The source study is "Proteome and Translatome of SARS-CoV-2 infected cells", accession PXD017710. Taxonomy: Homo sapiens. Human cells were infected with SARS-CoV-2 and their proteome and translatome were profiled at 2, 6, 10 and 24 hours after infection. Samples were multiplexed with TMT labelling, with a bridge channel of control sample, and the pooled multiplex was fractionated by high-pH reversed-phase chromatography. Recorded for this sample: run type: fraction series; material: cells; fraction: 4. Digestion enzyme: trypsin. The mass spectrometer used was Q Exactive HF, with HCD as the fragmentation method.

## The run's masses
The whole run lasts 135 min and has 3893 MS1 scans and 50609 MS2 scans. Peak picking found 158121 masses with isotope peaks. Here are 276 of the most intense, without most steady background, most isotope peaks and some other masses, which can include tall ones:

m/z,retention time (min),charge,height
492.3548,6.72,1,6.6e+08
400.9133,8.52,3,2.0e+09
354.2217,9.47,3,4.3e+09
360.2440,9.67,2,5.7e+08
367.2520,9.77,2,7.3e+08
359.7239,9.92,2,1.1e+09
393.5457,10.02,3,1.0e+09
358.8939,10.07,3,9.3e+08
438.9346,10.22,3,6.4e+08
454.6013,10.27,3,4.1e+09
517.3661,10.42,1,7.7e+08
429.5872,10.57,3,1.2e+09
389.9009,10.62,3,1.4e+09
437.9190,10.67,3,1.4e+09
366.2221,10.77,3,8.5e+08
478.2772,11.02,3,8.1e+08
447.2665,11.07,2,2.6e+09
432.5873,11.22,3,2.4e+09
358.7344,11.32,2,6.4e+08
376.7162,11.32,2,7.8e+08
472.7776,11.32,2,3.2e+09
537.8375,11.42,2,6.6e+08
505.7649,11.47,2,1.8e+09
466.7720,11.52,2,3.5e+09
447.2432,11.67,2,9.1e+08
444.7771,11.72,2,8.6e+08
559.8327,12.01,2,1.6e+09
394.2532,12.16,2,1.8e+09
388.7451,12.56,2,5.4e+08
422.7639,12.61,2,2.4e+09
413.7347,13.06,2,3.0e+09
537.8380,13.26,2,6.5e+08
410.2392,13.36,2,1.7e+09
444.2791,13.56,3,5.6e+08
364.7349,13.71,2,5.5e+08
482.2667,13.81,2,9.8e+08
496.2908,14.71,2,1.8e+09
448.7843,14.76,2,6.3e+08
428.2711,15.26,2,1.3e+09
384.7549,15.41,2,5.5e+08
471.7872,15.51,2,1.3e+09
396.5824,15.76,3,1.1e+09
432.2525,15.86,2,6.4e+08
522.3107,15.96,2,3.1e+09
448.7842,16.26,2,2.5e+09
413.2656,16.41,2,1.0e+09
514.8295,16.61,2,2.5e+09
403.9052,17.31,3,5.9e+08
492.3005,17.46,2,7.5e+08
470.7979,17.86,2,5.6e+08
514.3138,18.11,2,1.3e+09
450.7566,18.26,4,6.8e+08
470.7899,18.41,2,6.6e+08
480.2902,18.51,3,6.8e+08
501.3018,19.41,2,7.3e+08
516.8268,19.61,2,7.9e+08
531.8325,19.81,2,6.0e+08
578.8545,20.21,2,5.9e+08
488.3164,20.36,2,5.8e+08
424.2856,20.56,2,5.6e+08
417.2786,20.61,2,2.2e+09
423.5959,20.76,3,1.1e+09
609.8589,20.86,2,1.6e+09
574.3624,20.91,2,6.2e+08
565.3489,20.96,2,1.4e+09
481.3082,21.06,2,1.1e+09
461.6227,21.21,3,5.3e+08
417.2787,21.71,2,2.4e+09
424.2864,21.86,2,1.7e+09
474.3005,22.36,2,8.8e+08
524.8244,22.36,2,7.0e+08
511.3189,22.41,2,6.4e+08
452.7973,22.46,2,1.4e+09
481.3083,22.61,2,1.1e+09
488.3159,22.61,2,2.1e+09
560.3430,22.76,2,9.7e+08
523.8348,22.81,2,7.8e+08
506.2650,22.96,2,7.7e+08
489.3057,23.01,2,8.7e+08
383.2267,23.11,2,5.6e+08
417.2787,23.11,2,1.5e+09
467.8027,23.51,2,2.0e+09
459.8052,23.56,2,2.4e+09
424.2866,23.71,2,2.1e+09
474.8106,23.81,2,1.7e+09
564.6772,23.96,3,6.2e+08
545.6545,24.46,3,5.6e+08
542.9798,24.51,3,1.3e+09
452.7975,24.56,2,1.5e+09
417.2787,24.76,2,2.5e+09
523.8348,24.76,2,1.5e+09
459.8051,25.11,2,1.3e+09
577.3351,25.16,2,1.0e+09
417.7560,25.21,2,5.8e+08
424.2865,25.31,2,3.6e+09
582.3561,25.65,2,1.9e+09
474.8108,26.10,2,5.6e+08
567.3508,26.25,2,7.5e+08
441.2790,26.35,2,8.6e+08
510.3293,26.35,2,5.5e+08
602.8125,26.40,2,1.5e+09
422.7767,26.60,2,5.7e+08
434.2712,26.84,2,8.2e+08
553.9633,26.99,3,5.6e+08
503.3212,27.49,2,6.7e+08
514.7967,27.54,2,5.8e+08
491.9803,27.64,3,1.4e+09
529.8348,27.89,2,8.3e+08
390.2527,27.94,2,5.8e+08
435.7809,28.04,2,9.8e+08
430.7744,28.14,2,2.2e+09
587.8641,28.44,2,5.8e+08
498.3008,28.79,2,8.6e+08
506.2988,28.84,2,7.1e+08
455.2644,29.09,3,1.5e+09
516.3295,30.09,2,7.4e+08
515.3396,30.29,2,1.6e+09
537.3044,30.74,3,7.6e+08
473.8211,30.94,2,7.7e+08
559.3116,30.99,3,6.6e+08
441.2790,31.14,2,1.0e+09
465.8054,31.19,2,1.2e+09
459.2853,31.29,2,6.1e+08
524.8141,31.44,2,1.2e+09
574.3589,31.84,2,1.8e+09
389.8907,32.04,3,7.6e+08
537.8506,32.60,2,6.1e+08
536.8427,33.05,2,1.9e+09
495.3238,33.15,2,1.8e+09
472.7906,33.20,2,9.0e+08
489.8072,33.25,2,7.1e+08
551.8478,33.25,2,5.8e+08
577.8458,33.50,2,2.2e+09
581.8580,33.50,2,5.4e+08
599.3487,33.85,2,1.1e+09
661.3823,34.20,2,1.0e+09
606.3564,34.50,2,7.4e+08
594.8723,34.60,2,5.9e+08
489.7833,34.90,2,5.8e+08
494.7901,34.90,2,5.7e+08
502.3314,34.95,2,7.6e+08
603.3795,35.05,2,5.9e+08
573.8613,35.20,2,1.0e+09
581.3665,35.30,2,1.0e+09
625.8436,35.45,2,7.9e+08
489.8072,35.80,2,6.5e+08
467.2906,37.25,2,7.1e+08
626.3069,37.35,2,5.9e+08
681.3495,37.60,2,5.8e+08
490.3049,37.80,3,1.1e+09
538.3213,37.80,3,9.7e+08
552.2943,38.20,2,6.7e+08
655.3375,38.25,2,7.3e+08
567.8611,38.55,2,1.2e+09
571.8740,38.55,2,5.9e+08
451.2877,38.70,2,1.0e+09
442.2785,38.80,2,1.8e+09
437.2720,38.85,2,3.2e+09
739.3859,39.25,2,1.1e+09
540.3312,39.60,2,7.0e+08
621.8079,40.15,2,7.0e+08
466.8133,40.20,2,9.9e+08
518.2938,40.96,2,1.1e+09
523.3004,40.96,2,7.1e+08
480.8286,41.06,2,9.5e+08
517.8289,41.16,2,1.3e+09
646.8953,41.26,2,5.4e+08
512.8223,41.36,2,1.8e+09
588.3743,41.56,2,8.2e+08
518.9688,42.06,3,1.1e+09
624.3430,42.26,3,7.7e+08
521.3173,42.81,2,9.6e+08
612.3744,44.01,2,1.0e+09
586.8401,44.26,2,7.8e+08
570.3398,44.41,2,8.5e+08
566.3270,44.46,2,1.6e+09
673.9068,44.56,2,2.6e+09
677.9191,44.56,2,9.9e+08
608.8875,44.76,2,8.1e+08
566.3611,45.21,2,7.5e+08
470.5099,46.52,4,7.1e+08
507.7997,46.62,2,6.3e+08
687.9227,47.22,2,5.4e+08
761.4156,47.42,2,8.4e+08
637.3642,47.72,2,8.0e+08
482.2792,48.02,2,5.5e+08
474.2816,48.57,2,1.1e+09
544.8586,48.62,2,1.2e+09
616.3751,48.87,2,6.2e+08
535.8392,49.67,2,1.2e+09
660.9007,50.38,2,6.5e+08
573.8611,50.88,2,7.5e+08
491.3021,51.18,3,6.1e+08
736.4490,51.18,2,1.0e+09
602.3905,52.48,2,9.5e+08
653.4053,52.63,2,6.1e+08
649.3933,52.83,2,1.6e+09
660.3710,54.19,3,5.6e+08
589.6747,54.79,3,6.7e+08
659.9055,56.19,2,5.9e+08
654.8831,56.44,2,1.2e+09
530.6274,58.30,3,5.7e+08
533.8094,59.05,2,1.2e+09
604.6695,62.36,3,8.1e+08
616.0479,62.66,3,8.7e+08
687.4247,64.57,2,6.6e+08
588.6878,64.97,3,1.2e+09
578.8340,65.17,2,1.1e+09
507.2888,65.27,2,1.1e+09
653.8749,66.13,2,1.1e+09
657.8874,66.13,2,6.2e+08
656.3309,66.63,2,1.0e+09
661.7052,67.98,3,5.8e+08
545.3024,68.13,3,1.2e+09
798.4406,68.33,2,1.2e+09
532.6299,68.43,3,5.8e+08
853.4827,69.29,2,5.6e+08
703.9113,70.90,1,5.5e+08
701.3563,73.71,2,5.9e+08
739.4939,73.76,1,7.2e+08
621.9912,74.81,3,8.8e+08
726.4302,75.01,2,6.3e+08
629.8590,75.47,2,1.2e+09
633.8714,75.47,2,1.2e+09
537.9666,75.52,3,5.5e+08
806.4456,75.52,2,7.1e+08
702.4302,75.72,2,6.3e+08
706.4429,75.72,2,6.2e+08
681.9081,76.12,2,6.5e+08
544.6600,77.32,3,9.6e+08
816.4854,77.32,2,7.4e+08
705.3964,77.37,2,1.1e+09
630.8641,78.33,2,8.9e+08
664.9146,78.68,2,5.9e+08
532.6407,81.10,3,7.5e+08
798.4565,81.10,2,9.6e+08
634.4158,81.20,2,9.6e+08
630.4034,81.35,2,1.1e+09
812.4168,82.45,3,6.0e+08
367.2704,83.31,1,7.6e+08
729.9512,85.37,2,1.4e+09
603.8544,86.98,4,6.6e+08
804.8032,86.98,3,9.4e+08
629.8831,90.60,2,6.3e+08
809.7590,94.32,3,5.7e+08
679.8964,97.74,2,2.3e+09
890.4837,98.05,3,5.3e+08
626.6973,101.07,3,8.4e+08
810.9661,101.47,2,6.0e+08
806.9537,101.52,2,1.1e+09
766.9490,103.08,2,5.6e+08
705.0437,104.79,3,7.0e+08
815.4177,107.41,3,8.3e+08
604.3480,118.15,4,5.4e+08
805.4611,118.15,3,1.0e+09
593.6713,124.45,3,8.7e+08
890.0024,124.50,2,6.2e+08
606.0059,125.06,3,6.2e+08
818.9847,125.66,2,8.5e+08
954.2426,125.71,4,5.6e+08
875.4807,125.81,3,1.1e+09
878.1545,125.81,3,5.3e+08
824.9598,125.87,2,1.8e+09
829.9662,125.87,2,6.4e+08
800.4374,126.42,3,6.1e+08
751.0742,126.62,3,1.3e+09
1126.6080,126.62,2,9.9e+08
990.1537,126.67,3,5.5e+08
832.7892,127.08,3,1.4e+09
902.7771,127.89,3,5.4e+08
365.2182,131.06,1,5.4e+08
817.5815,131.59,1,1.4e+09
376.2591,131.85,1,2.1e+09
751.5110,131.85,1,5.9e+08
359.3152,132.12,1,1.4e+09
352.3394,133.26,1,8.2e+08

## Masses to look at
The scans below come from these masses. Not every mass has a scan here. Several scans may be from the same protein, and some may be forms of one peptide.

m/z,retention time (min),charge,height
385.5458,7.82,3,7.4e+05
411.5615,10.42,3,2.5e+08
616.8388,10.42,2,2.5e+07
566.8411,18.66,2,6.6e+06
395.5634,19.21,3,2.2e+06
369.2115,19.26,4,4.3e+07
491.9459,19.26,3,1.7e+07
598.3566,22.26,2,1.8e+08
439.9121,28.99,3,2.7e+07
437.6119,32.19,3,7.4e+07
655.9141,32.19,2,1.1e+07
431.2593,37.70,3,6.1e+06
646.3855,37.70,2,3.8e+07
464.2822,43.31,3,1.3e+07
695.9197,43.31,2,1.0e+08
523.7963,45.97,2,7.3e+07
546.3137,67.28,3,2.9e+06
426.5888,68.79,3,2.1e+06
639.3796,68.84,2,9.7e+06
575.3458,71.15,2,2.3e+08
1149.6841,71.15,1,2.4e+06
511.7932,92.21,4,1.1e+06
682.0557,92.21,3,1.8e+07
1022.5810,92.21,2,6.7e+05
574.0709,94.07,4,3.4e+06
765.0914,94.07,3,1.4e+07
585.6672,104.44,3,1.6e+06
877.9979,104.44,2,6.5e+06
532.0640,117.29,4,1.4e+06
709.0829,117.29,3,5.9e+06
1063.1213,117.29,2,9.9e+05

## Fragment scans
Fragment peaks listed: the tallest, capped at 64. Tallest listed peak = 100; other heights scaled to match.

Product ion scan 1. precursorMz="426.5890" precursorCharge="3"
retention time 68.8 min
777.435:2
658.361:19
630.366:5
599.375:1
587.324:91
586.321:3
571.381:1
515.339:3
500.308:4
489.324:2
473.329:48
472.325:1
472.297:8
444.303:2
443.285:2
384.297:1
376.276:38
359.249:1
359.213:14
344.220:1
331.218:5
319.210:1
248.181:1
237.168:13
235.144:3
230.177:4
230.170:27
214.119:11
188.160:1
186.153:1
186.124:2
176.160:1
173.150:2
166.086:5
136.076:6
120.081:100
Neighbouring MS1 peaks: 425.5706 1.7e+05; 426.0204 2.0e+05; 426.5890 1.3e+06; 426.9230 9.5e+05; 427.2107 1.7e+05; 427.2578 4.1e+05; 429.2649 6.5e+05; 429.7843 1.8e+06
Annotated peaks:
y1: 376.28
y2: 473.33
y2++: 237.17
b1: 359.21
b2: 472.30
b3: 587.32
b4: 658.36
y1-NH3: 359.25
a1: 331.22
a2: 444.30
a4: 630.37
immonium F: 120.08
tag ion: 230.17
Proposed peptide: (tmt)-ELDAFPK(tmt) [99%]

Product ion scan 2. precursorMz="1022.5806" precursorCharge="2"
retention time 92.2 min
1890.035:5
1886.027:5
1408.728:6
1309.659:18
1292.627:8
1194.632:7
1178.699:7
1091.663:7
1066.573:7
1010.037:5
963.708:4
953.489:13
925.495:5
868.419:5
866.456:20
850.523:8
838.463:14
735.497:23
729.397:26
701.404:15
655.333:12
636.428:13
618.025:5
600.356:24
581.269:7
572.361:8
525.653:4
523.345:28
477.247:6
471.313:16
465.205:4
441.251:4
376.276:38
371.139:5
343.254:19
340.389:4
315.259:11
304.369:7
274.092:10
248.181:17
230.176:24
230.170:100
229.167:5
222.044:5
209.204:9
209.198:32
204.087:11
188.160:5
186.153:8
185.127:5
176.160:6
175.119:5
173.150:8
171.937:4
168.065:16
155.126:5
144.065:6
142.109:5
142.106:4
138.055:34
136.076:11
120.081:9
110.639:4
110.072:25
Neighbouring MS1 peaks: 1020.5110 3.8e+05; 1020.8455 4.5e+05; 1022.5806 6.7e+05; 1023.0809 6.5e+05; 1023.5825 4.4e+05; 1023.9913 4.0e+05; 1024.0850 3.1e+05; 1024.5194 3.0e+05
Annotated peaks:
y1: 376.28
y2: 523.35
y3: 636.43
y4: 735.50
y5: 850.52
y7: 1091.66
y8: 1178.70
b1: 343.25
b2: 471.31
b3: 600.36
b4: 729.40
b5: 866.46
b6: 953.49
b6++: 477.25
b7: 1066.57
b8: 1194.63
b9: 1309.66
b9++: 655.33
b10: 1408.73
b9-NH3: 1292.63
a1: 315.26
a3: 572.36
a4: 701.40
a5: 838.46
a6: 925.50
immonium H: 110.07
immonium F: 120.08
tag ion: 230.17
Proposed peptide: (tmt)-LQEEHSLQDVIFK(tmt) [99%]

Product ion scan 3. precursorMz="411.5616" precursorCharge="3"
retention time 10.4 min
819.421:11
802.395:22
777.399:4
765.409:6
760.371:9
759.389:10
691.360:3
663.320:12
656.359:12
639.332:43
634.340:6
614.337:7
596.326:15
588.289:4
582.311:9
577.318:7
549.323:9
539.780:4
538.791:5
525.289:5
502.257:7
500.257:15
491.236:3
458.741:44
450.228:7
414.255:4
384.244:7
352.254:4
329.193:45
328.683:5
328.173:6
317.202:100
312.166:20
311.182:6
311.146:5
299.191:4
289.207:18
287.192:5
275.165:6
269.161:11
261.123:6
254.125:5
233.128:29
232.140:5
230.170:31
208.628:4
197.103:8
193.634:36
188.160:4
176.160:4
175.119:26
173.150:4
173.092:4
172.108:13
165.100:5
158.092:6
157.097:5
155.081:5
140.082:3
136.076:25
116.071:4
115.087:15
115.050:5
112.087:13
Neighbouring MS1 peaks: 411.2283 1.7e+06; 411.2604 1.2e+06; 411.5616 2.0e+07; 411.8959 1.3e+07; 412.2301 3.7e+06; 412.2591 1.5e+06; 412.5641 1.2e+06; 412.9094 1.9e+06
Annotated peaks:
y1: 175.12
y2: 232.14
y3: 329.19
y3++: 165.10
y7: 656.36
y7++: 328.68
y8: 819.42
y9++: 458.74
b1: 317.20
b2: 414.26
b3: 577.32
b4: 634.34
b5: 691.36
y1-NH3: 158.09
y3-H2O: 311.18
y3-NH3: 312.17
y5-NH3: 525.29
y6-NH3: 582.31
y7-NH3: 639.33
y8-NH3: 802.40
y9-NH3++: 450.23
a1: 289.21
a3: 549.32
int(GG): 115.05
int(PG): 155.08
int(PY-CO): 233.13
int(PY): 261.12
int(GGGR): 328.17
int(PYGGGR): 588.29
immonium R-NH3: 112.09
immonium Y: 136.08
tag ion: 230.17
Proposed peptide: (tmt)-SPYGGGRPGR [99%]

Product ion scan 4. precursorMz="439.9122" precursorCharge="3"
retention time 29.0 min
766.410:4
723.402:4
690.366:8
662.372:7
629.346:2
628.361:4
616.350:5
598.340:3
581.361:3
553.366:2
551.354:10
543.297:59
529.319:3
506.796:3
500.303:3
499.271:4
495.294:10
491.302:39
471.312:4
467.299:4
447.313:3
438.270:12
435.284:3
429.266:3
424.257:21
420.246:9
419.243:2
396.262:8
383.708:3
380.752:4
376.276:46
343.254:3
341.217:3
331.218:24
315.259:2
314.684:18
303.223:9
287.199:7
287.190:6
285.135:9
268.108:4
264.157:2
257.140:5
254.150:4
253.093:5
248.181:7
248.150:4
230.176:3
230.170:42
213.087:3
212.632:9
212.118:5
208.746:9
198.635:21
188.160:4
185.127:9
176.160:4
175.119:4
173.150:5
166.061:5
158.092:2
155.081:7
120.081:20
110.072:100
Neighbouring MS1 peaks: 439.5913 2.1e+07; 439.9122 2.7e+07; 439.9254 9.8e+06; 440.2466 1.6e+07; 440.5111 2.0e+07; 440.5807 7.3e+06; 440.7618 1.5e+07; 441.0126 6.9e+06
Annotated peaks:
y1: 376.28
y2: 491.30
y3: 628.36
y3++: 314.68
b1: 331.22
b3: 543.30
b4: 690.37
a1: 303.22
a4: 662.37
int(PD): 213.09
int(HD): 253.09
int(FH-CO): 257.14
int(FH): 285.14
immonium H: 110.07
immonium F: 120.08
tag ion: 230.17
Proposed peptide: (tmt)-TPDFHDK(tmt) [90%]

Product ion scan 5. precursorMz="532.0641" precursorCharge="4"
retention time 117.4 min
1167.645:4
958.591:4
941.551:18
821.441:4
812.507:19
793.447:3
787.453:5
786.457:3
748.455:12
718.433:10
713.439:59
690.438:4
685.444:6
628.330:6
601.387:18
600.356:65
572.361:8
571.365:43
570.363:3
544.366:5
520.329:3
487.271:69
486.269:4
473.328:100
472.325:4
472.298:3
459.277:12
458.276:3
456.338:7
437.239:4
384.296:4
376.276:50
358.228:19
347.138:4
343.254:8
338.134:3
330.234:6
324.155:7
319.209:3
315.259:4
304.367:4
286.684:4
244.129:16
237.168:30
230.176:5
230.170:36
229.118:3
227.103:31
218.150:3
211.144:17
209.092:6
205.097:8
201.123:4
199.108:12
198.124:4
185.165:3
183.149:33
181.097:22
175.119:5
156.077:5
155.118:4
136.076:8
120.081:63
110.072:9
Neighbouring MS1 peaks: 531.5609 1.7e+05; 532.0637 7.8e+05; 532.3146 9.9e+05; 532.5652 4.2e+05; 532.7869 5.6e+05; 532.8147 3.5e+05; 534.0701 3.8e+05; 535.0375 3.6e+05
Annotated peaks:
y1: 376.28
y2: 473.33
y2++: 237.17
y3: 544.37
y4: 601.39
y5: 748.46
y7: 958.59
b1: 358.23
b2: 487.27
b3: 600.36
b4: 713.44
b5: 812.51
b6: 941.55
b8: 1167.65
a1: 330.23
a2: 459.28
a3: 572.36
a4: 685.44
int(PL-CO): 183.15
int(EP-CO): 199.11
int(VE-CO): 201.12
int(FG): 205.10
int(EP-H2O): 209.09
int(PL): 211.14
int(EP): 227.10
int(VE): 229.12
int(PEP): 324.16
int(PEPL): 437.24
int(PLFGA): 486.27
immonium F: 120.08
tag ion: 230.17
Proposed peptide: (tmt)-QEILVEPEPLFGAPK(tmt) [99%]

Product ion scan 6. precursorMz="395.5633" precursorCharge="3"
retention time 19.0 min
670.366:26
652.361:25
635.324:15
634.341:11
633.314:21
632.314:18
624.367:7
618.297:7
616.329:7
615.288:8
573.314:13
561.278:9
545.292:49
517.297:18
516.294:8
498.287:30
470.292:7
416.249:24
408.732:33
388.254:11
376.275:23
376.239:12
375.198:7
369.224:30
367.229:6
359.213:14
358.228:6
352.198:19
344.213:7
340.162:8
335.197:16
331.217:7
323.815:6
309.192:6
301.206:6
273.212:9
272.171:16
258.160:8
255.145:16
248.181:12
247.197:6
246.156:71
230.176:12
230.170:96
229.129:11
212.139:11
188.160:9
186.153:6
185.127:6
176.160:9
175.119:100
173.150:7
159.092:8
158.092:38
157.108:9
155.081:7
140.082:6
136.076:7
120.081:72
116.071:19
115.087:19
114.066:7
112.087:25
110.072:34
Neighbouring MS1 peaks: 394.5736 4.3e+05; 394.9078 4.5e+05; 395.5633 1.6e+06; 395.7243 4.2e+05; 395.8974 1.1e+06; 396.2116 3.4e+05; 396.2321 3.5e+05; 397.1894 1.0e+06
Annotated peaks:
y1: 175.12
y2: 272.17
y3: 369.22
y4: 516.29
y5: 573.31
y6: 670.37
b1: 359.21
b2++: 258.16
b4++: 335.20
b5++: 408.73
y1-H2O: 157.11
y1-NH3: 158.09
y2-NH3: 255.15
y3-NH3: 352.20
b2-NH3: 498.29
b4-NH3: 652.36
a1: 331.22
int(PG): 155.08
immonium R-NH3: 112.09
immonium F: 120.08
tag ion: 230.17
Proposed peptide: (tmt)-ERPGFPPR [99%]

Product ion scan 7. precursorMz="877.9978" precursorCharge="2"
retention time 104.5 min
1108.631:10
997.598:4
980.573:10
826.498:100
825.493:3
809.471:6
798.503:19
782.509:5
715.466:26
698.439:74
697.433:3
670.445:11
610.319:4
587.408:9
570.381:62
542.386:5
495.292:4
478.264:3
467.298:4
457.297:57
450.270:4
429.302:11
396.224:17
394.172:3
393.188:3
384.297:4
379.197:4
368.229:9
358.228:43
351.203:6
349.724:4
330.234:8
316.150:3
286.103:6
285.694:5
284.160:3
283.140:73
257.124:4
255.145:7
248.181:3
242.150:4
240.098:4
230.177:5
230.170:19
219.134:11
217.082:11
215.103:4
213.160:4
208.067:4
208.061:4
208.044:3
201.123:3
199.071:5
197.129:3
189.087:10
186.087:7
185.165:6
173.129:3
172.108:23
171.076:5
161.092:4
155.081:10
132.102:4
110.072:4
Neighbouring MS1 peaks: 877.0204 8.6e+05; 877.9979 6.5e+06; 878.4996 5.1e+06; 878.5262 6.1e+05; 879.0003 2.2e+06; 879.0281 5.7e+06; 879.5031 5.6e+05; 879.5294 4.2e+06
Annotated peaks:
y1: 132.10
y2: 219.13
b1: 358.23
b2: 457.30
b3: 570.38
b4: 698.44
b5: 826.50
b7: 980.57
b8: 1108.63
y2-H2O: 201.12
b5-NH3: 809.47
a1: 330.23
a2: 429.30
a3: 542.39
a4: 670.45
a5: 798.50
int(PG): 155.08
int(TS-CO): 161.09
int(TS-H2O): 171.08
int(VL-CO): 185.17
int(GQ): 186.09
int(TS): 189.09
int(DT-H2O): 199.07
int(VL): 213.16
int(VD): 215.10
int(DT): 217.08
int(LQ): 242.15
int(QQ): 257.12
int(QPG): 283.14
int(VDT): 316.15
int(PGQL): 396.22
int(PGQLV): 495.29
int(PGQLVD): 610.32
tag ion: 230.17
Proposed peptide: (tmt)-QVLQQPGQLVDTSL [99%]

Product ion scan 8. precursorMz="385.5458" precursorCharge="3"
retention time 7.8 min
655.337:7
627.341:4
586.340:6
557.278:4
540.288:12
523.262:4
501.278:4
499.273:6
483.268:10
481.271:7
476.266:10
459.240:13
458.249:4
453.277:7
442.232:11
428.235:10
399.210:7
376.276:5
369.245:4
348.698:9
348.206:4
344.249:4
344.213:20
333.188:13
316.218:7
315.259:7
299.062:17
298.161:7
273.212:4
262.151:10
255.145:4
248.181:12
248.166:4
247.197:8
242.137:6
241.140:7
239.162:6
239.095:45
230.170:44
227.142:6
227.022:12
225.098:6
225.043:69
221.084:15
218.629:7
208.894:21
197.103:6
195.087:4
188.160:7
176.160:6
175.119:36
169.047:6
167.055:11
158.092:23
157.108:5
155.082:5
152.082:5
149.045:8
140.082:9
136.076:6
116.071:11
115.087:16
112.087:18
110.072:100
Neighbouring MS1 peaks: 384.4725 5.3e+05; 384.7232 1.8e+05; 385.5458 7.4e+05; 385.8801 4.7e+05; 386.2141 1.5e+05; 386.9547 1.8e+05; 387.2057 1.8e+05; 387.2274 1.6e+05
Annotated peaks:
y1: 175.12
y5: 483.27
y5++: 242.14
y6: 540.29
y7++: 348.70
b1: 344.21
b2: 459.24
b7++: 442.23
y1-H2O: 157.11
y1-NH3: 158.09
y2-NH3: 255.15
y6-NH3: 523.26
b4-NH3: 655.34
a1: 316.22
immonium R-NH3: 112.09
tag ion: 230.17
Proposed peptide: (tmt)-NDRGPGGPR [99%]

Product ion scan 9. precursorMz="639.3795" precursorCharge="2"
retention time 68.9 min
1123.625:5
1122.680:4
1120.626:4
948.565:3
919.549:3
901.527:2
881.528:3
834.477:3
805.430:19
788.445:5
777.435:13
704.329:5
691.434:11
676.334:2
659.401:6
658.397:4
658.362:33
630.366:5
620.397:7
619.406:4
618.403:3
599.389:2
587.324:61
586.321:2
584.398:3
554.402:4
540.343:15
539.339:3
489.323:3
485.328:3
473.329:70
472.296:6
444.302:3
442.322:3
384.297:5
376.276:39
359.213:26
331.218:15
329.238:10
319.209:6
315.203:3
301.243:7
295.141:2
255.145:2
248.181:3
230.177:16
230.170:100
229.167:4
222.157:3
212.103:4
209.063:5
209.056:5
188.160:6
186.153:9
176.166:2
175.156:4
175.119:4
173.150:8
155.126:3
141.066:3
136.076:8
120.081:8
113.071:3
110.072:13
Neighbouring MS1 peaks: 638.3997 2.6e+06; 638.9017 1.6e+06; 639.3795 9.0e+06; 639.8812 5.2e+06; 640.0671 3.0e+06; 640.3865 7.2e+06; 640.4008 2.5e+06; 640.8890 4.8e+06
Same neutral mass as scan 1, at another charge and at about the same time. The peaks in common include scan 1's b1, b2, b3, b4, y1 and y2.
Annotated peaks:
y1: 376.28
y2: 473.33
y3: 620.40
y4: 691.43
y6: 919.55
b1: 359.21
b2: 472.30
b3: 587.32
b4: 658.36
b5: 805.43
y5-H2O: 788.45
y6-H2O: 901.53
a1: 331.22
a2: 444.30
a4: 630.37
a5: 777.44
immonium F: 120.08
tag ion: 230.17
Proposed peptide: (tmt)-ELDAFPK(tmt) [99%]

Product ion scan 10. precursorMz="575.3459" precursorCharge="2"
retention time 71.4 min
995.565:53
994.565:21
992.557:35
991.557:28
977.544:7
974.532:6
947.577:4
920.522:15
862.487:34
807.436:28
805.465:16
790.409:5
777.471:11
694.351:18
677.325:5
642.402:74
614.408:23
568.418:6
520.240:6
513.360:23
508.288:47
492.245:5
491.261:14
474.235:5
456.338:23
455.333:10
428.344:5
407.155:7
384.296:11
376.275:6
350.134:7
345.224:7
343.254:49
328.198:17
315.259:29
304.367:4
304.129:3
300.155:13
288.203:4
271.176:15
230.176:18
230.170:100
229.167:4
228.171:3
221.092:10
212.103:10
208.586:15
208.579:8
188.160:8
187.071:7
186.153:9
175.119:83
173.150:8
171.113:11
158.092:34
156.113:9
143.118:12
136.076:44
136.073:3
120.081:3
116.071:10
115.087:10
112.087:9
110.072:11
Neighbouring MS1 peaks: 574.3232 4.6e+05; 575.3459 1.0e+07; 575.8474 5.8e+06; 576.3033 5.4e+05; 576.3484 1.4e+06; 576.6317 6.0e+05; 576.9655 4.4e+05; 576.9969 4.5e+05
Annotated peaks:
y1: 175.12
y2: 288.20
y3: 345.22
y4: 508.29
y6: 694.35
y7: 807.44
b1: 343.25
b2: 456.34
b3: 513.36
b4: 642.40
b5: 805.47
b6: 862.49
y1-NH3: 158.09
y2-NH3: 271.18
y3-NH3: 328.20
y4-NH3: 491.26
y6-NH3: 677.33
y7-NH3: 790.41
a1: 315.26
a2: 428.34
a4: 614.41
a5: 777.47
int(IG-CO): 143.12
int(IG): 171.11
int(GE): 187.07
int(YG): 221.09
int(IGE): 300.16
int(GEY): 350.13
int(GEYG): 407.16
immonium R-NH3: 112.09
immonium Y: 136.08
tag ion: 230.17
Proposed peptide: (tmt)-LIGEYGLR [99%]

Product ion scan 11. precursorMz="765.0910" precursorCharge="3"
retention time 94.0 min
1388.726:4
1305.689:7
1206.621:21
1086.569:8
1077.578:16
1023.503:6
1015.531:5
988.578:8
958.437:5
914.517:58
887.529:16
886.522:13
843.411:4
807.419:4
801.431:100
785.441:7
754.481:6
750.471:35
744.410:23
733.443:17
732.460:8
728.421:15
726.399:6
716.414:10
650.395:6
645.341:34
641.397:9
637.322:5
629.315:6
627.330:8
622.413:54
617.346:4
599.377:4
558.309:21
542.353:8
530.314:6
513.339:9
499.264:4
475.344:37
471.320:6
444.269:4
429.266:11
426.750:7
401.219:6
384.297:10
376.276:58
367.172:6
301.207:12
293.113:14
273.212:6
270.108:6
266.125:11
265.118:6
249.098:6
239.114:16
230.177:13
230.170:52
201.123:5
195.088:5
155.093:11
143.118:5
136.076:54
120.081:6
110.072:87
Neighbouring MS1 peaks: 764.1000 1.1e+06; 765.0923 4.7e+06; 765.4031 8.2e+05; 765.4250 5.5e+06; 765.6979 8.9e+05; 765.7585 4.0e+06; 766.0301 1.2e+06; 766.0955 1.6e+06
Annotated peaks:
y1: 376.28
y2: 475.34
y3: 622.41
y4: 750.47
y5: 887.53
y5++: 444.27
y6: 988.58
b1: 301.21
b2: 429.27
b3: 558.31
b4: 645.34
b5: 744.41
b6: 801.43
b7: 914.52
b8: 1077.58
b9: 1206.62
b10: 1305.69
y4-H2O: 732.46
y4-NH3: 733.44
b4-H2O: 627.33
b5-H2O: 726.40
b11-H2O: 1388.73
a1: 273.21
a3: 530.31
a4: 617.35
a5: 716.41
a7: 886.52
int(VT): 201.12
int(TH): 239.11
int(YE-CO): 265.12
int(HQ): 266.13
int(YE): 293.11
int(THQ): 367.17
immonium H: 110.07
immonium F: 120.08
immonium Y: 136.08
tag ion: 230.17
Proposed peptide: (tmt)-AQESVGIYEVTHQFVK(tmt) [99%]

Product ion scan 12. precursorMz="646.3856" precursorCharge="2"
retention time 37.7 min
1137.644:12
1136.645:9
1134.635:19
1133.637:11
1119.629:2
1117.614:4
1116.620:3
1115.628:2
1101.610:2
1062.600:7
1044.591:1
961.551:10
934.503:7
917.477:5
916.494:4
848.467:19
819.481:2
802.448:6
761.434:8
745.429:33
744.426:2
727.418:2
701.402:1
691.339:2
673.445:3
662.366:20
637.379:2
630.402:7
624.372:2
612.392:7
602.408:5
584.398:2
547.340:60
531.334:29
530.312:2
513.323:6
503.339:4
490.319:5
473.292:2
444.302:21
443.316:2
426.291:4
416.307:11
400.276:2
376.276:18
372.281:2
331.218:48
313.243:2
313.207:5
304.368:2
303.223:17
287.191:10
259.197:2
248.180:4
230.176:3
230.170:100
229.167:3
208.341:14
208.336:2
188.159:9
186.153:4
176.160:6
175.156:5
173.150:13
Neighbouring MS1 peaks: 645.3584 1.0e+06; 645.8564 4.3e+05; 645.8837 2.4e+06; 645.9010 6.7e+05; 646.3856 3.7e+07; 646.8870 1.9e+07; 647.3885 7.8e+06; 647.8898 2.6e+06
Annotated peaks:
y1: 376.28
y2: 490.32
y3: 547.34
y4: 662.37
y5: 761.43
y6: 848.47
y7: 961.55
b1: 331.22
b2: 444.30
b3: 531.33
b4: 630.40
b5: 745.43
b6: 802.45
b7: 916.49
y2-NH3: 473.29
y3-NH3: 530.31
b2-H2O: 426.29
b3-H2O: 513.32
b4-H2O: 612.39
b5-H2O: 727.42
a1: 303.22
a2: 416.31
a3: 503.34
a4: 602.41
precursor-H2O++: 637.38
tag ion: 230.17
Proposed peptide: (tmt)-TISVDGNK(tmt) [99%]

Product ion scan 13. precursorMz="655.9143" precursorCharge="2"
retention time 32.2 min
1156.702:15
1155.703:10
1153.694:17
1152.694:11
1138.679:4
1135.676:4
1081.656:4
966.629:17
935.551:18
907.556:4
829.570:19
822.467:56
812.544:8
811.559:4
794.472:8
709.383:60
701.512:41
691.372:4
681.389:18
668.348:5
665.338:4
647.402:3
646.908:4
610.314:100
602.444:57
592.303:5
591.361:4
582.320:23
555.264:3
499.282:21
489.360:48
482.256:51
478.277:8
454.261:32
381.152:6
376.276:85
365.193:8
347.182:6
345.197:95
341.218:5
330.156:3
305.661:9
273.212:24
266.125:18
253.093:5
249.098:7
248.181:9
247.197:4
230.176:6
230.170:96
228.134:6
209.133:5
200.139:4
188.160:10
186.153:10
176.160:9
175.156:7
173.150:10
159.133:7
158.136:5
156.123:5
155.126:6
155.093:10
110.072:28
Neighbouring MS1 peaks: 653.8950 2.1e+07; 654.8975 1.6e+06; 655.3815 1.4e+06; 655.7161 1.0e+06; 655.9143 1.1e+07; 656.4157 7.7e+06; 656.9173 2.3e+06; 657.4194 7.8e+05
Annotated peaks:
y1: 376.28
y2: 489.36
y3: 602.44
y4: 701.51
y5: 829.57
y6: 966.63
b1: 345.20
b2: 482.26
b3: 610.31
b4: 709.38
b5: 822.47
b6: 935.55
y5-NH3: 812.54
b3-H2O: 592.30
b4-H2O: 691.37
a2: 454.26
a3: 582.32
a4: 681.39
a5: 794.47
a6: 907.56
precursor-H2O++: 646.91
precursor-NH3++: 647.40
int(QV-CO): 200.14
int(QV): 228.13
int(HQ): 266.13
int(QVL): 341.22
int(HQV): 365.19
int(HQVL): 478.28
immonium H: 110.07
tag ion: 230.17
Proposed peptide: (tmt)-DHQVLIK(tmt) [99%]

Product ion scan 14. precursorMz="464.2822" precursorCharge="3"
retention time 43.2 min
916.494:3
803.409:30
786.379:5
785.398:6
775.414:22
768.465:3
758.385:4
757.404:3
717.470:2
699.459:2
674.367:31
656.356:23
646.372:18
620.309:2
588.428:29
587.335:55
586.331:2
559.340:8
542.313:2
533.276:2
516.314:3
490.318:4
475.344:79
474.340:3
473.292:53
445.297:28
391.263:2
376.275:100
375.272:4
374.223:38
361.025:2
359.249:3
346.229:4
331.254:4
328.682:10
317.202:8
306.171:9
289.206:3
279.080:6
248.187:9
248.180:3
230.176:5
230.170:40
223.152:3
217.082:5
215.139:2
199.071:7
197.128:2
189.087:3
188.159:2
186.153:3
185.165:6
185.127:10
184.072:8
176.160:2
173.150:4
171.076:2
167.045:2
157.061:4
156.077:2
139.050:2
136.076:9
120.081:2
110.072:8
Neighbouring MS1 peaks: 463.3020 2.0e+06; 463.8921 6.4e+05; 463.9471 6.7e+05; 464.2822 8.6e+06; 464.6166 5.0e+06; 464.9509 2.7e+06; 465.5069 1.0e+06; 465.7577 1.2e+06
Annotated peaks:
y1: 376.28
y2: 475.34
y3: 588.43
y4: 717.47
b1: 317.20
b2: 374.22
b3: 473.29
b4: 587.34
b5: 674.37
b6: 803.41
b7: 916.49
y1-NH3: 359.25
y4-H2O: 699.46
b5-H2O: 656.36
b6-H2O: 785.40
b6-NH3: 786.38
a1: 289.21
a2: 346.23
a3: 445.30
a4: 559.34
a5: 646.37
a6: 775.41
int(SE-CO): 189.09
int(SE-H2O): 199.07
int(SE): 217.08
tag ion: 230.17
Proposed peptide: (tmt)-SGVNSELVK(tmt) [99%]

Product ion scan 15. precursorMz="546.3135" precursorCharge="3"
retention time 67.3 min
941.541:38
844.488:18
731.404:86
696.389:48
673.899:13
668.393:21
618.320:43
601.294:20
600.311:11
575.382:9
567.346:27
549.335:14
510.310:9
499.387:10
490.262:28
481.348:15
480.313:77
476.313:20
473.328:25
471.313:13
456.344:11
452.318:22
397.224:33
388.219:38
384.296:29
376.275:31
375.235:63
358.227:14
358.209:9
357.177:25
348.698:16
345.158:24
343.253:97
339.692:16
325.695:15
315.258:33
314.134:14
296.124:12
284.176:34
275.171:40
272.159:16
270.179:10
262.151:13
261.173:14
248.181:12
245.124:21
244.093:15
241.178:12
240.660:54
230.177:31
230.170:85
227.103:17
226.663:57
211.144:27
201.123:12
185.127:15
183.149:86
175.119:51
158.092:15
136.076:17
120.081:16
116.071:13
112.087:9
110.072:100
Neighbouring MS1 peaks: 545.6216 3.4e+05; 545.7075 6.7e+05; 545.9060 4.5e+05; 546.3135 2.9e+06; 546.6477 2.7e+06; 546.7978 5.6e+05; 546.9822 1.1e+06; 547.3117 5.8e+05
Annotated peaks:
y1: 175.12
y2: 262.15
y3: 375.24
y4: 490.26
y5: 618.32
y6: 731.40
y7: 844.49
y8: 941.54
b1: 343.25
b2: 480.31
b2++: 240.66
b3: 567.35
b3++: 284.18
b4: 696.39
b4++: 348.70
b5++: 397.22
b7++: 510.31
y1-NH3: 158.09
y2-NH3: 245.12
y3-NH3: 358.21
y5-H2O: 600.31
y5-NH3: 601.29
b3-H2O: 549.34
b3-H2O++: 275.17
b4-H2O++: 339.69
b5-H2O++: 388.22
a1: 315.26
a2: 452.32
a4: 668.39
int(PI-CO): 183.15
int(LS): 201.12
int(PI): 211.14
int(EP): 227.10
int(QD): 244.09
int(SEP-H2O): 296.12
int(SEP): 314.13
int(LQD): 357.18
immonium H: 110.07
immonium R-NH3: 112.09
tag ion: 230.17
Proposed peptide: (tmt)-LHSEPILQDLSR [99%]

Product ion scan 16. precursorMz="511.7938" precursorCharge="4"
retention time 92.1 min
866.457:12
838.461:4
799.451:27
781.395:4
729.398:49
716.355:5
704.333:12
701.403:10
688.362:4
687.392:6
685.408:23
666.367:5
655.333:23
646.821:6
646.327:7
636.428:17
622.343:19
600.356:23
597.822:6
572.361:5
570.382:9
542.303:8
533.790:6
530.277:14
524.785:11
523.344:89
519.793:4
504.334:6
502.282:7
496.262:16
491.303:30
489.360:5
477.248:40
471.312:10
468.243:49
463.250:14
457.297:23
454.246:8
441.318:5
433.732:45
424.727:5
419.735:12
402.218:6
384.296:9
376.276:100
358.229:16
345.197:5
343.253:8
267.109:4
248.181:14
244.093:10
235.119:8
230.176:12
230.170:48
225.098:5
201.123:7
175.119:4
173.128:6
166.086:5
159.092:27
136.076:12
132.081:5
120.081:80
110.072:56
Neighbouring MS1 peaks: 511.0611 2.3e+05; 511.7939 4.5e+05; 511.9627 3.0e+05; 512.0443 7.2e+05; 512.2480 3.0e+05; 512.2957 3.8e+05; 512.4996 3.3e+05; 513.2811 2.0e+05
Same neutral mass as scan 2, in a different charge state and at about the same time. Recurring here: that scan's b3, b4, b5, b6++, b9++, y1, y2 and y3.
Annotated peaks:
y1: 376.28
y2: 523.34
y3: 636.43
b1: 343.25
b2: 471.31
b3: 600.36
b4: 729.40
b5: 866.46
b5++: 433.73
b6++: 477.25
b7++: 533.79
b8++: 597.82
b9++: 655.33
b5-H2O++: 424.73
b6-H2O++: 468.24
b7-H2O++: 524.79
b9-H2O++: 646.33
b9-NH3++: 646.82
a3: 572.36
a4: 701.40
a5: 838.46
int(SL-CO): 173.13
int(SL): 201.12
int(HS): 225.10
int(QD): 244.09
int(EH): 267.11
immonium H: 110.07
immonium F: 120.08
tag ion: 230.17
Proposed peptide: (tmt)-LQEEHSLQDVIFK(tmt) [99%]

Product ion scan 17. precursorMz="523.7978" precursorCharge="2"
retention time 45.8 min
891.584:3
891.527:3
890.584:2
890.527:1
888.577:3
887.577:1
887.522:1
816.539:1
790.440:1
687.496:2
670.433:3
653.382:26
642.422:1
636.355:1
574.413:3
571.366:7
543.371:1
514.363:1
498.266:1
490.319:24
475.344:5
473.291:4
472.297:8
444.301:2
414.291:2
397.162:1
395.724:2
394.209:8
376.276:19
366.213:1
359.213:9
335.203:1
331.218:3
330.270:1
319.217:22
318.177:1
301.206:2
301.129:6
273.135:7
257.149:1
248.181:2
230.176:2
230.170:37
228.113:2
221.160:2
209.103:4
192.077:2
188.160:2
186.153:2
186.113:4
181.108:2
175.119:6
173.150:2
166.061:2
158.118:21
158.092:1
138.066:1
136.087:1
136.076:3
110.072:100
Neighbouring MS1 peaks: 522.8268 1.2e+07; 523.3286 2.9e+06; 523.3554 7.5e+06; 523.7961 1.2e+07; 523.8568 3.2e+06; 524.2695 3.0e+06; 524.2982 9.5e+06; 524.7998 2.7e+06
Annotated peaks: -
Proposed peptide: no reliable match

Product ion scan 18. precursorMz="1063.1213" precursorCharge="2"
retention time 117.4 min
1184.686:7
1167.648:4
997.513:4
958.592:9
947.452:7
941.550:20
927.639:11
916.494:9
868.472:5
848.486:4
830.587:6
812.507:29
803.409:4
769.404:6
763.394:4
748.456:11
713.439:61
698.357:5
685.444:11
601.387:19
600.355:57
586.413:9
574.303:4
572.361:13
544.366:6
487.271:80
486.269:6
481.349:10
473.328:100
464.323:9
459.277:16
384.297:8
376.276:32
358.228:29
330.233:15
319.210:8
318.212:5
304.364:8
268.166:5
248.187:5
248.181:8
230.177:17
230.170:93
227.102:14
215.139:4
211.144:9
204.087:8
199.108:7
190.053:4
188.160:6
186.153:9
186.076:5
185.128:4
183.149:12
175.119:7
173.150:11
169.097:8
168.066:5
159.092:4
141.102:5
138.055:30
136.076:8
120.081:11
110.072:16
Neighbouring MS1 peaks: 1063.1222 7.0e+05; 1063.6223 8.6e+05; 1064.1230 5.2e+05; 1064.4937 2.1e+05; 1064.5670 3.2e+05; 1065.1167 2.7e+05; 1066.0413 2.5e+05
The same neutral mass as scan 5, at another charge and at about the same time. Recurring here: that scan's b6, b8, y1, y2, y3, y4, y5 and y7.
Annotated peaks:
y1: 376.28
y2: 473.33
y3: 544.37
y4: 601.39
y5: 748.46
y7: 958.59
y9: 1184.69
b1: 358.23
b2: 487.27
b3: 600.36
b4: 713.44
b5: 812.51
b6: 941.55
b8: 1167.65
a1: 330.23
a2: 459.28
a3: 572.36
a4: 685.44
int(AP-CO): 141.10
int(AP): 169.10
int(PL-CO): 183.15
int(EP-CO): 199.11
int(PL): 211.14
int(EP): 227.10
int(PLFGA): 486.27
immonium F: 120.08
tag ion: 230.17
Proposed peptide: (tmt)-QEILVEPEPLFGAPK(tmt) [99%]

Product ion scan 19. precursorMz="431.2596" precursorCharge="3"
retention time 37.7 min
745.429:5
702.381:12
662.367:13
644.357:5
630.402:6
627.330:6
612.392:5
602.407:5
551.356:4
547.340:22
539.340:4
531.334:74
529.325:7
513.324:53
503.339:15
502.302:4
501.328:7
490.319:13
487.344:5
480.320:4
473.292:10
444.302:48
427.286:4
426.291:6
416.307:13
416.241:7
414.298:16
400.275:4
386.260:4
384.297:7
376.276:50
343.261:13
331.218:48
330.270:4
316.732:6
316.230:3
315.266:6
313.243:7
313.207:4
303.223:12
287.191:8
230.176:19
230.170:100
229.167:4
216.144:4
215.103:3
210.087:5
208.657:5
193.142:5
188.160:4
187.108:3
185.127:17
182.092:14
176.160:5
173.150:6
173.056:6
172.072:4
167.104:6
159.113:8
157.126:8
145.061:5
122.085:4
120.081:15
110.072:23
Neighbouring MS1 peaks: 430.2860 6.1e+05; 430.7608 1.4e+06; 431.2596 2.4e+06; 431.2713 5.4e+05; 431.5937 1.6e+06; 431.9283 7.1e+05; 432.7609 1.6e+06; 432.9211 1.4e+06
The same neutral mass as scan 12, at another charge and at about the same time. The peaks in common include scan 12's b2, b3, b4, b5, y1, y2, y3 and y4.
Annotated peaks:
y1: 376.28
y2: 490.32
y3: 547.34
y4: 662.37
b1: 331.22
b2: 444.30
b3: 531.33
b4: 630.40
b5: 745.43
y2-NH3: 473.29
y4-H2O: 644.36
b2-H2O: 426.29
b3-H2O: 513.32
b4-H2O: 612.39
a1: 303.22
a2: 416.31
a3: 503.34
a4: 602.41
int(DG-CO): 145.06
int(SV-CO): 159.11
int(GN): 172.07
int(DG): 173.06
int(SV): 187.11
int(VD): 215.10
tag ion: 230.17
Proposed peptide: (tmt)-TISVDGNK(tmt) [99%]

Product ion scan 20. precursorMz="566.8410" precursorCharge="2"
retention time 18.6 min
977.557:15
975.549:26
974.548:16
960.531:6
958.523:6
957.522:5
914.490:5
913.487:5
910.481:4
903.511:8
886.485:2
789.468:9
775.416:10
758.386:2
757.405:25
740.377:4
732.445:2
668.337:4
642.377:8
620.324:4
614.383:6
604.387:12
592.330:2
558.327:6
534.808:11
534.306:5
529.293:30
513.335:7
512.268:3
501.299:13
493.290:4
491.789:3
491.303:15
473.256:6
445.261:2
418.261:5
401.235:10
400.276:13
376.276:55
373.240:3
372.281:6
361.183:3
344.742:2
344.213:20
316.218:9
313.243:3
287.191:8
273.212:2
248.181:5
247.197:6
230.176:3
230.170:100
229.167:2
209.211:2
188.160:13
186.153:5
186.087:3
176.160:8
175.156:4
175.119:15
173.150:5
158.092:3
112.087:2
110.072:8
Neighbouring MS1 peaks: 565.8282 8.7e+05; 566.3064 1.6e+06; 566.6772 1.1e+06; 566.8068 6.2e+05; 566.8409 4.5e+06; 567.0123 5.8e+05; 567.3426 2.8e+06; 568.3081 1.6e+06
Annotated peaks:
y1: 376.28
y2: 491.30
y3: 604.39
y5: 732.45
y6: 789.47
b1: 344.21
b2: 401.24
b4: 529.29
b5: 642.38
b6: 757.41
b4-NH3: 512.27
b6-NH3: 740.38
a1: 316.22
a2: 373.24
a4: 501.30
a5: 614.38
precursor-NH3++: 558.33
int(GGA): 186.09
tag ion: 230.17
Proposed peptide: (tmt)-NGGAIDK(tmt) [95%]

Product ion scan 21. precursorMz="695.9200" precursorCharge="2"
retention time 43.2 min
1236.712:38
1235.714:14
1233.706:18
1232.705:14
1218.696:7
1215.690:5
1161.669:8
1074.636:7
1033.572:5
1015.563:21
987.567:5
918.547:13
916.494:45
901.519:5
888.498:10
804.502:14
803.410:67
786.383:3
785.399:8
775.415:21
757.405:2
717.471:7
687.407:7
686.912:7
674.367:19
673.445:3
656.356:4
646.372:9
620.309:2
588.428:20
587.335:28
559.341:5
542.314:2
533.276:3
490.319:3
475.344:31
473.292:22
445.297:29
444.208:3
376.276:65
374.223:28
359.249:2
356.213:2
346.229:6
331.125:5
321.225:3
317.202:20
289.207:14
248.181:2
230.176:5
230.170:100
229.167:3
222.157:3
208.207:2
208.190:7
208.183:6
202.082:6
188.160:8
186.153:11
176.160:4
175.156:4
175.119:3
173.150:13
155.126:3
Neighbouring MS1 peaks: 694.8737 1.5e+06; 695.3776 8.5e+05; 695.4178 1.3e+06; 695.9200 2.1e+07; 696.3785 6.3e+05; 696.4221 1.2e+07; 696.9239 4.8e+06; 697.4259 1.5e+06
Same neutral mass as scan 14, in a different charge state and at about the same time. Shared peaks include scan 14's b4, b5, b6, b7, y1, y2, y3 and y4.
Annotated peaks:
y1: 376.28
y2: 475.34
y3: 588.43
y4: 717.47
y5: 804.50
y6: 918.55
y8: 1074.64
b1: 317.20
b2: 374.22
b3: 473.29
b4: 587.34
b5: 674.37
b6: 803.41
b7: 916.49
b8: 1015.56
y1-NH3: 359.25
y6-NH3: 901.52
b2-H2O: 356.21
b5-H2O: 656.36
b6-H2O: 785.40
b6-NH3: 786.38
a1: 289.21
a2: 346.23
a3: 445.30
a4: 559.34
a5: 646.37
a6: 775.42
a7: 888.50
a8: 987.57
precursor-H2O++: 686.91
precursor-NH3++: 687.41
int(NS): 202.08
int(NSE): 331.13
int(NSEL): 444.21
tag ion: 230.17
Proposed peptide: (tmt)-SGVNSELVK(tmt) [99%]

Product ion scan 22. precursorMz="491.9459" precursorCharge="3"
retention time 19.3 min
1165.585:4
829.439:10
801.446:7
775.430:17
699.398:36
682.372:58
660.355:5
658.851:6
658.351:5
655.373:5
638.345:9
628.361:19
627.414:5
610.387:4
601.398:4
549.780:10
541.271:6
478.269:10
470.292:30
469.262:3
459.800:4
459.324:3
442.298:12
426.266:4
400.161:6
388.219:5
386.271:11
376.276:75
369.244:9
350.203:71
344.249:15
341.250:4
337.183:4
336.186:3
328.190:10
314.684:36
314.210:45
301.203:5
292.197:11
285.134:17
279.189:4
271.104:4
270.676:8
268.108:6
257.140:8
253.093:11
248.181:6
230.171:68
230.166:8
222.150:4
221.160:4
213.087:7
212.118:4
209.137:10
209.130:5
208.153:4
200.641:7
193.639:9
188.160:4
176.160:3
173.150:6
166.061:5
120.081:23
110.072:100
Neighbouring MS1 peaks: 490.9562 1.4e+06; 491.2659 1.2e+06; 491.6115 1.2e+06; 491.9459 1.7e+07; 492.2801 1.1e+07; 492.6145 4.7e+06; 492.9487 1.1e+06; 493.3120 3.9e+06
Relative to scan 4, this peptide measures about 156.10 Da heavier. The peaks in common include scan 4's y1, y3 and y3++. Moved by the same mass: that scan's b3 to 699.40 (b4 here).
Annotated peaks:
y1: 376.28
y3: 628.36
y3++: 314.68
y4: 775.43
y4++: 388.22
b1: 386.27
b1++: 193.64
b4: 699.40
b4++: 350.20
b7++: 549.78
b2-NH3: 470.29
b4-NH3: 682.37
b5-NH3: 829.44
b7-NH3++: 541.27
a2: 459.32
int(PD): 213.09
int(HD): 253.09
int(FH-CO): 257.14
int(FH): 285.13
int(DFH): 400.16
immonium H: 110.07
immonium F: 120.08
tag ion: 230.17
Proposed peptide: (tmt)-RTPDFHDK(tmt) [98%]

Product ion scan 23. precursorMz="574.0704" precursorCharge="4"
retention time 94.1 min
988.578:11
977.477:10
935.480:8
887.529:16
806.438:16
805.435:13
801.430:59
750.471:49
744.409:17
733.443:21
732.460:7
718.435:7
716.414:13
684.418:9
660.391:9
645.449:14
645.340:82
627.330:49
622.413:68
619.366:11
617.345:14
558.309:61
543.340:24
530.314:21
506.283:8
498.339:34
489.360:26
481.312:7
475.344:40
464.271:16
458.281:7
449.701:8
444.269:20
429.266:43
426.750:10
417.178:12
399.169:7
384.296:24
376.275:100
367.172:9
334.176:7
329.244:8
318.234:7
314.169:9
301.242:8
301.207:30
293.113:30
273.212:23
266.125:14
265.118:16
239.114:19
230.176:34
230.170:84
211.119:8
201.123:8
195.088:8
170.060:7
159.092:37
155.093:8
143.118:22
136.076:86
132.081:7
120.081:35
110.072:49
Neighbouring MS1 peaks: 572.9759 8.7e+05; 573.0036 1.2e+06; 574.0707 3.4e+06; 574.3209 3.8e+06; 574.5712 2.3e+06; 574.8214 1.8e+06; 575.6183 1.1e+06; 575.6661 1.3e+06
Same neutral mass as scan 11, at another charge and at about the same time. Shared peaks include scan 11's b6, y1, y2, y3, y4, y5, y5++ and y6.
Annotated peaks:
y1: 376.28
y2: 475.34
y3: 622.41
y4: 750.47
y5: 887.53
y5++: 444.27
y6: 988.58
b1: 301.21
b2: 429.27
b3: 558.31
b4: 645.34
b5: 744.41
b6: 801.43
y4-H2O: 732.46
y4-NH3: 733.44
b4-H2O: 627.33
a1: 273.21
a3: 530.31
a4: 617.35
a5: 716.41
int(VT): 201.12
int(TH-CO): 211.12
int(TH): 239.11
int(YE-CO): 265.12
int(HQ): 266.13
int(YE): 293.11
int(GIY): 334.18
int(THQ): 367.17
immonium H: 110.07
immonium F: 120.08
immonium Y: 136.08
tag ion: 230.17
Proposed peptide: (tmt)-AQESVGIYEVTHQFVK(tmt) [99%]

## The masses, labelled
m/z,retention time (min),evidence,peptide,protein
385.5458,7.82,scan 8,(tmt)-NDRGPGGPR,G3BP2
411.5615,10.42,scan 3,(tmt)-SPYGGGRPGR,RPS9
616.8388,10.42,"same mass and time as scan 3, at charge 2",(tmt)-SPYGGGRPGR,RPS9
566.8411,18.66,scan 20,(tmt)-NGGAIDK(tmt),UBXN7
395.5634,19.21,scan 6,(tmt)-ERPGFPPR,G3BP2
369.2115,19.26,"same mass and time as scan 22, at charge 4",(tmt)-RTPDFHDK(tmt),COX7B
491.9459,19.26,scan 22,(tmt)-RTPDFHDK(tmt),COX7B
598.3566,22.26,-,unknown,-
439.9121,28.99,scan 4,(tmt)-TPDFHDK(tmt),COX7B
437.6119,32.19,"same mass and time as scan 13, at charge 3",(tmt)-DHQVLIK(tmt),CRYZ
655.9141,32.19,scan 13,(tmt)-DHQVLIK(tmt),CRYZ
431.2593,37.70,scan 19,(tmt)-TISVDGNK(tmt),RAB18
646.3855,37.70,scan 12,(tmt)-TISVDGNK(tmt),RAB18
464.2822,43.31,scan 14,(tmt)-SGVNSELVK(tmt),DEK
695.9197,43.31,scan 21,(tmt)-SGVNSELVK(tmt),DEK
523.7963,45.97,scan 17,unknown,-
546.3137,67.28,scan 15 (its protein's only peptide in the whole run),(tmt)-LHSEPILQDLSR,POLRMT (rests on one peptide)
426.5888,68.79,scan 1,(tmt)-ELDAFPK(tmt),ERGIC2
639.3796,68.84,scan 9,(tmt)-ELDAFPK(tmt),ERGIC2
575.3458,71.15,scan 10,(tmt)-LIGEYGLR,RPS9
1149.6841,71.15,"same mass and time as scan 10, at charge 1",(tmt)-LIGEYGLR,RPS9
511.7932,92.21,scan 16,(tmt)-LQEEHSLQDVIFK(tmt),ERGIC2
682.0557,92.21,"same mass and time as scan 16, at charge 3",(tmt)-LQEEHSLQDVIFK(tmt),ERGIC2
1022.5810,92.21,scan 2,(tmt)-LQEEHSLQDVIFK(tmt),ERGIC2
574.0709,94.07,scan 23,(tmt)-AQESVGIYEVTHQFVK(tmt),CZIB
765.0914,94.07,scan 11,(tmt)-AQESVGIYEVTHQFVK(tmt),CZIB
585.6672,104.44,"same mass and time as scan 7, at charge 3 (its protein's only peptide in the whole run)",(tmt)-QVLQQPGQLVDTSL,ANKS4B (rests on one peptide)
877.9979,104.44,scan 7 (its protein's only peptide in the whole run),(tmt)-QVLQQPGQLVDTSL,ANKS4B (rests on one peptide)
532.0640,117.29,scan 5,(tmt)-QEILVEPEPLFGAPK(tmt),UBXN7
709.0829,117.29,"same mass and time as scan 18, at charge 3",(tmt)-QEILVEPEPLFGAPK(tmt),UBXN7
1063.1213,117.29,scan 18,(tmt)-QEILVEPEPLFGAPK(tmt),UBXN7

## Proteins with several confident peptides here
- Scans 1, 2, 9 and 16: 2 peptides of Endoplasmic reticulum-Golgi intermediate compartment protein 2 (ERGIC2, Q96RQ1). These scans cover residues 15-21 and 134-146 of its 377 residues.
- Scans 3 and 10: 2 peptides of Small ribosomal subunit protein uS4 (RPS9, P46781). These scans cover residues 31-38 and 163-172 of its 194 residues.
- Scans 4 and 22: 2 peptides of Cytochrome c oxidase subunit 7B, mitochondrial (COX7B, P24311). These scans cover residues 29-36 of its 80 residues.
- Scans 5, 18 and 20: 2 peptides of UBX domain-containing protein 7 (UBXN7, O94888). These scans cover residues 85-99 and 127-133 of its 489 residues.
- Scans 6 and 8: 2 peptides of Ras GTPase-activating protein-binding protein 2 (G3BP2, Q9UN86). These scans cover residues 298-305 and 430-438 of its 482 residues.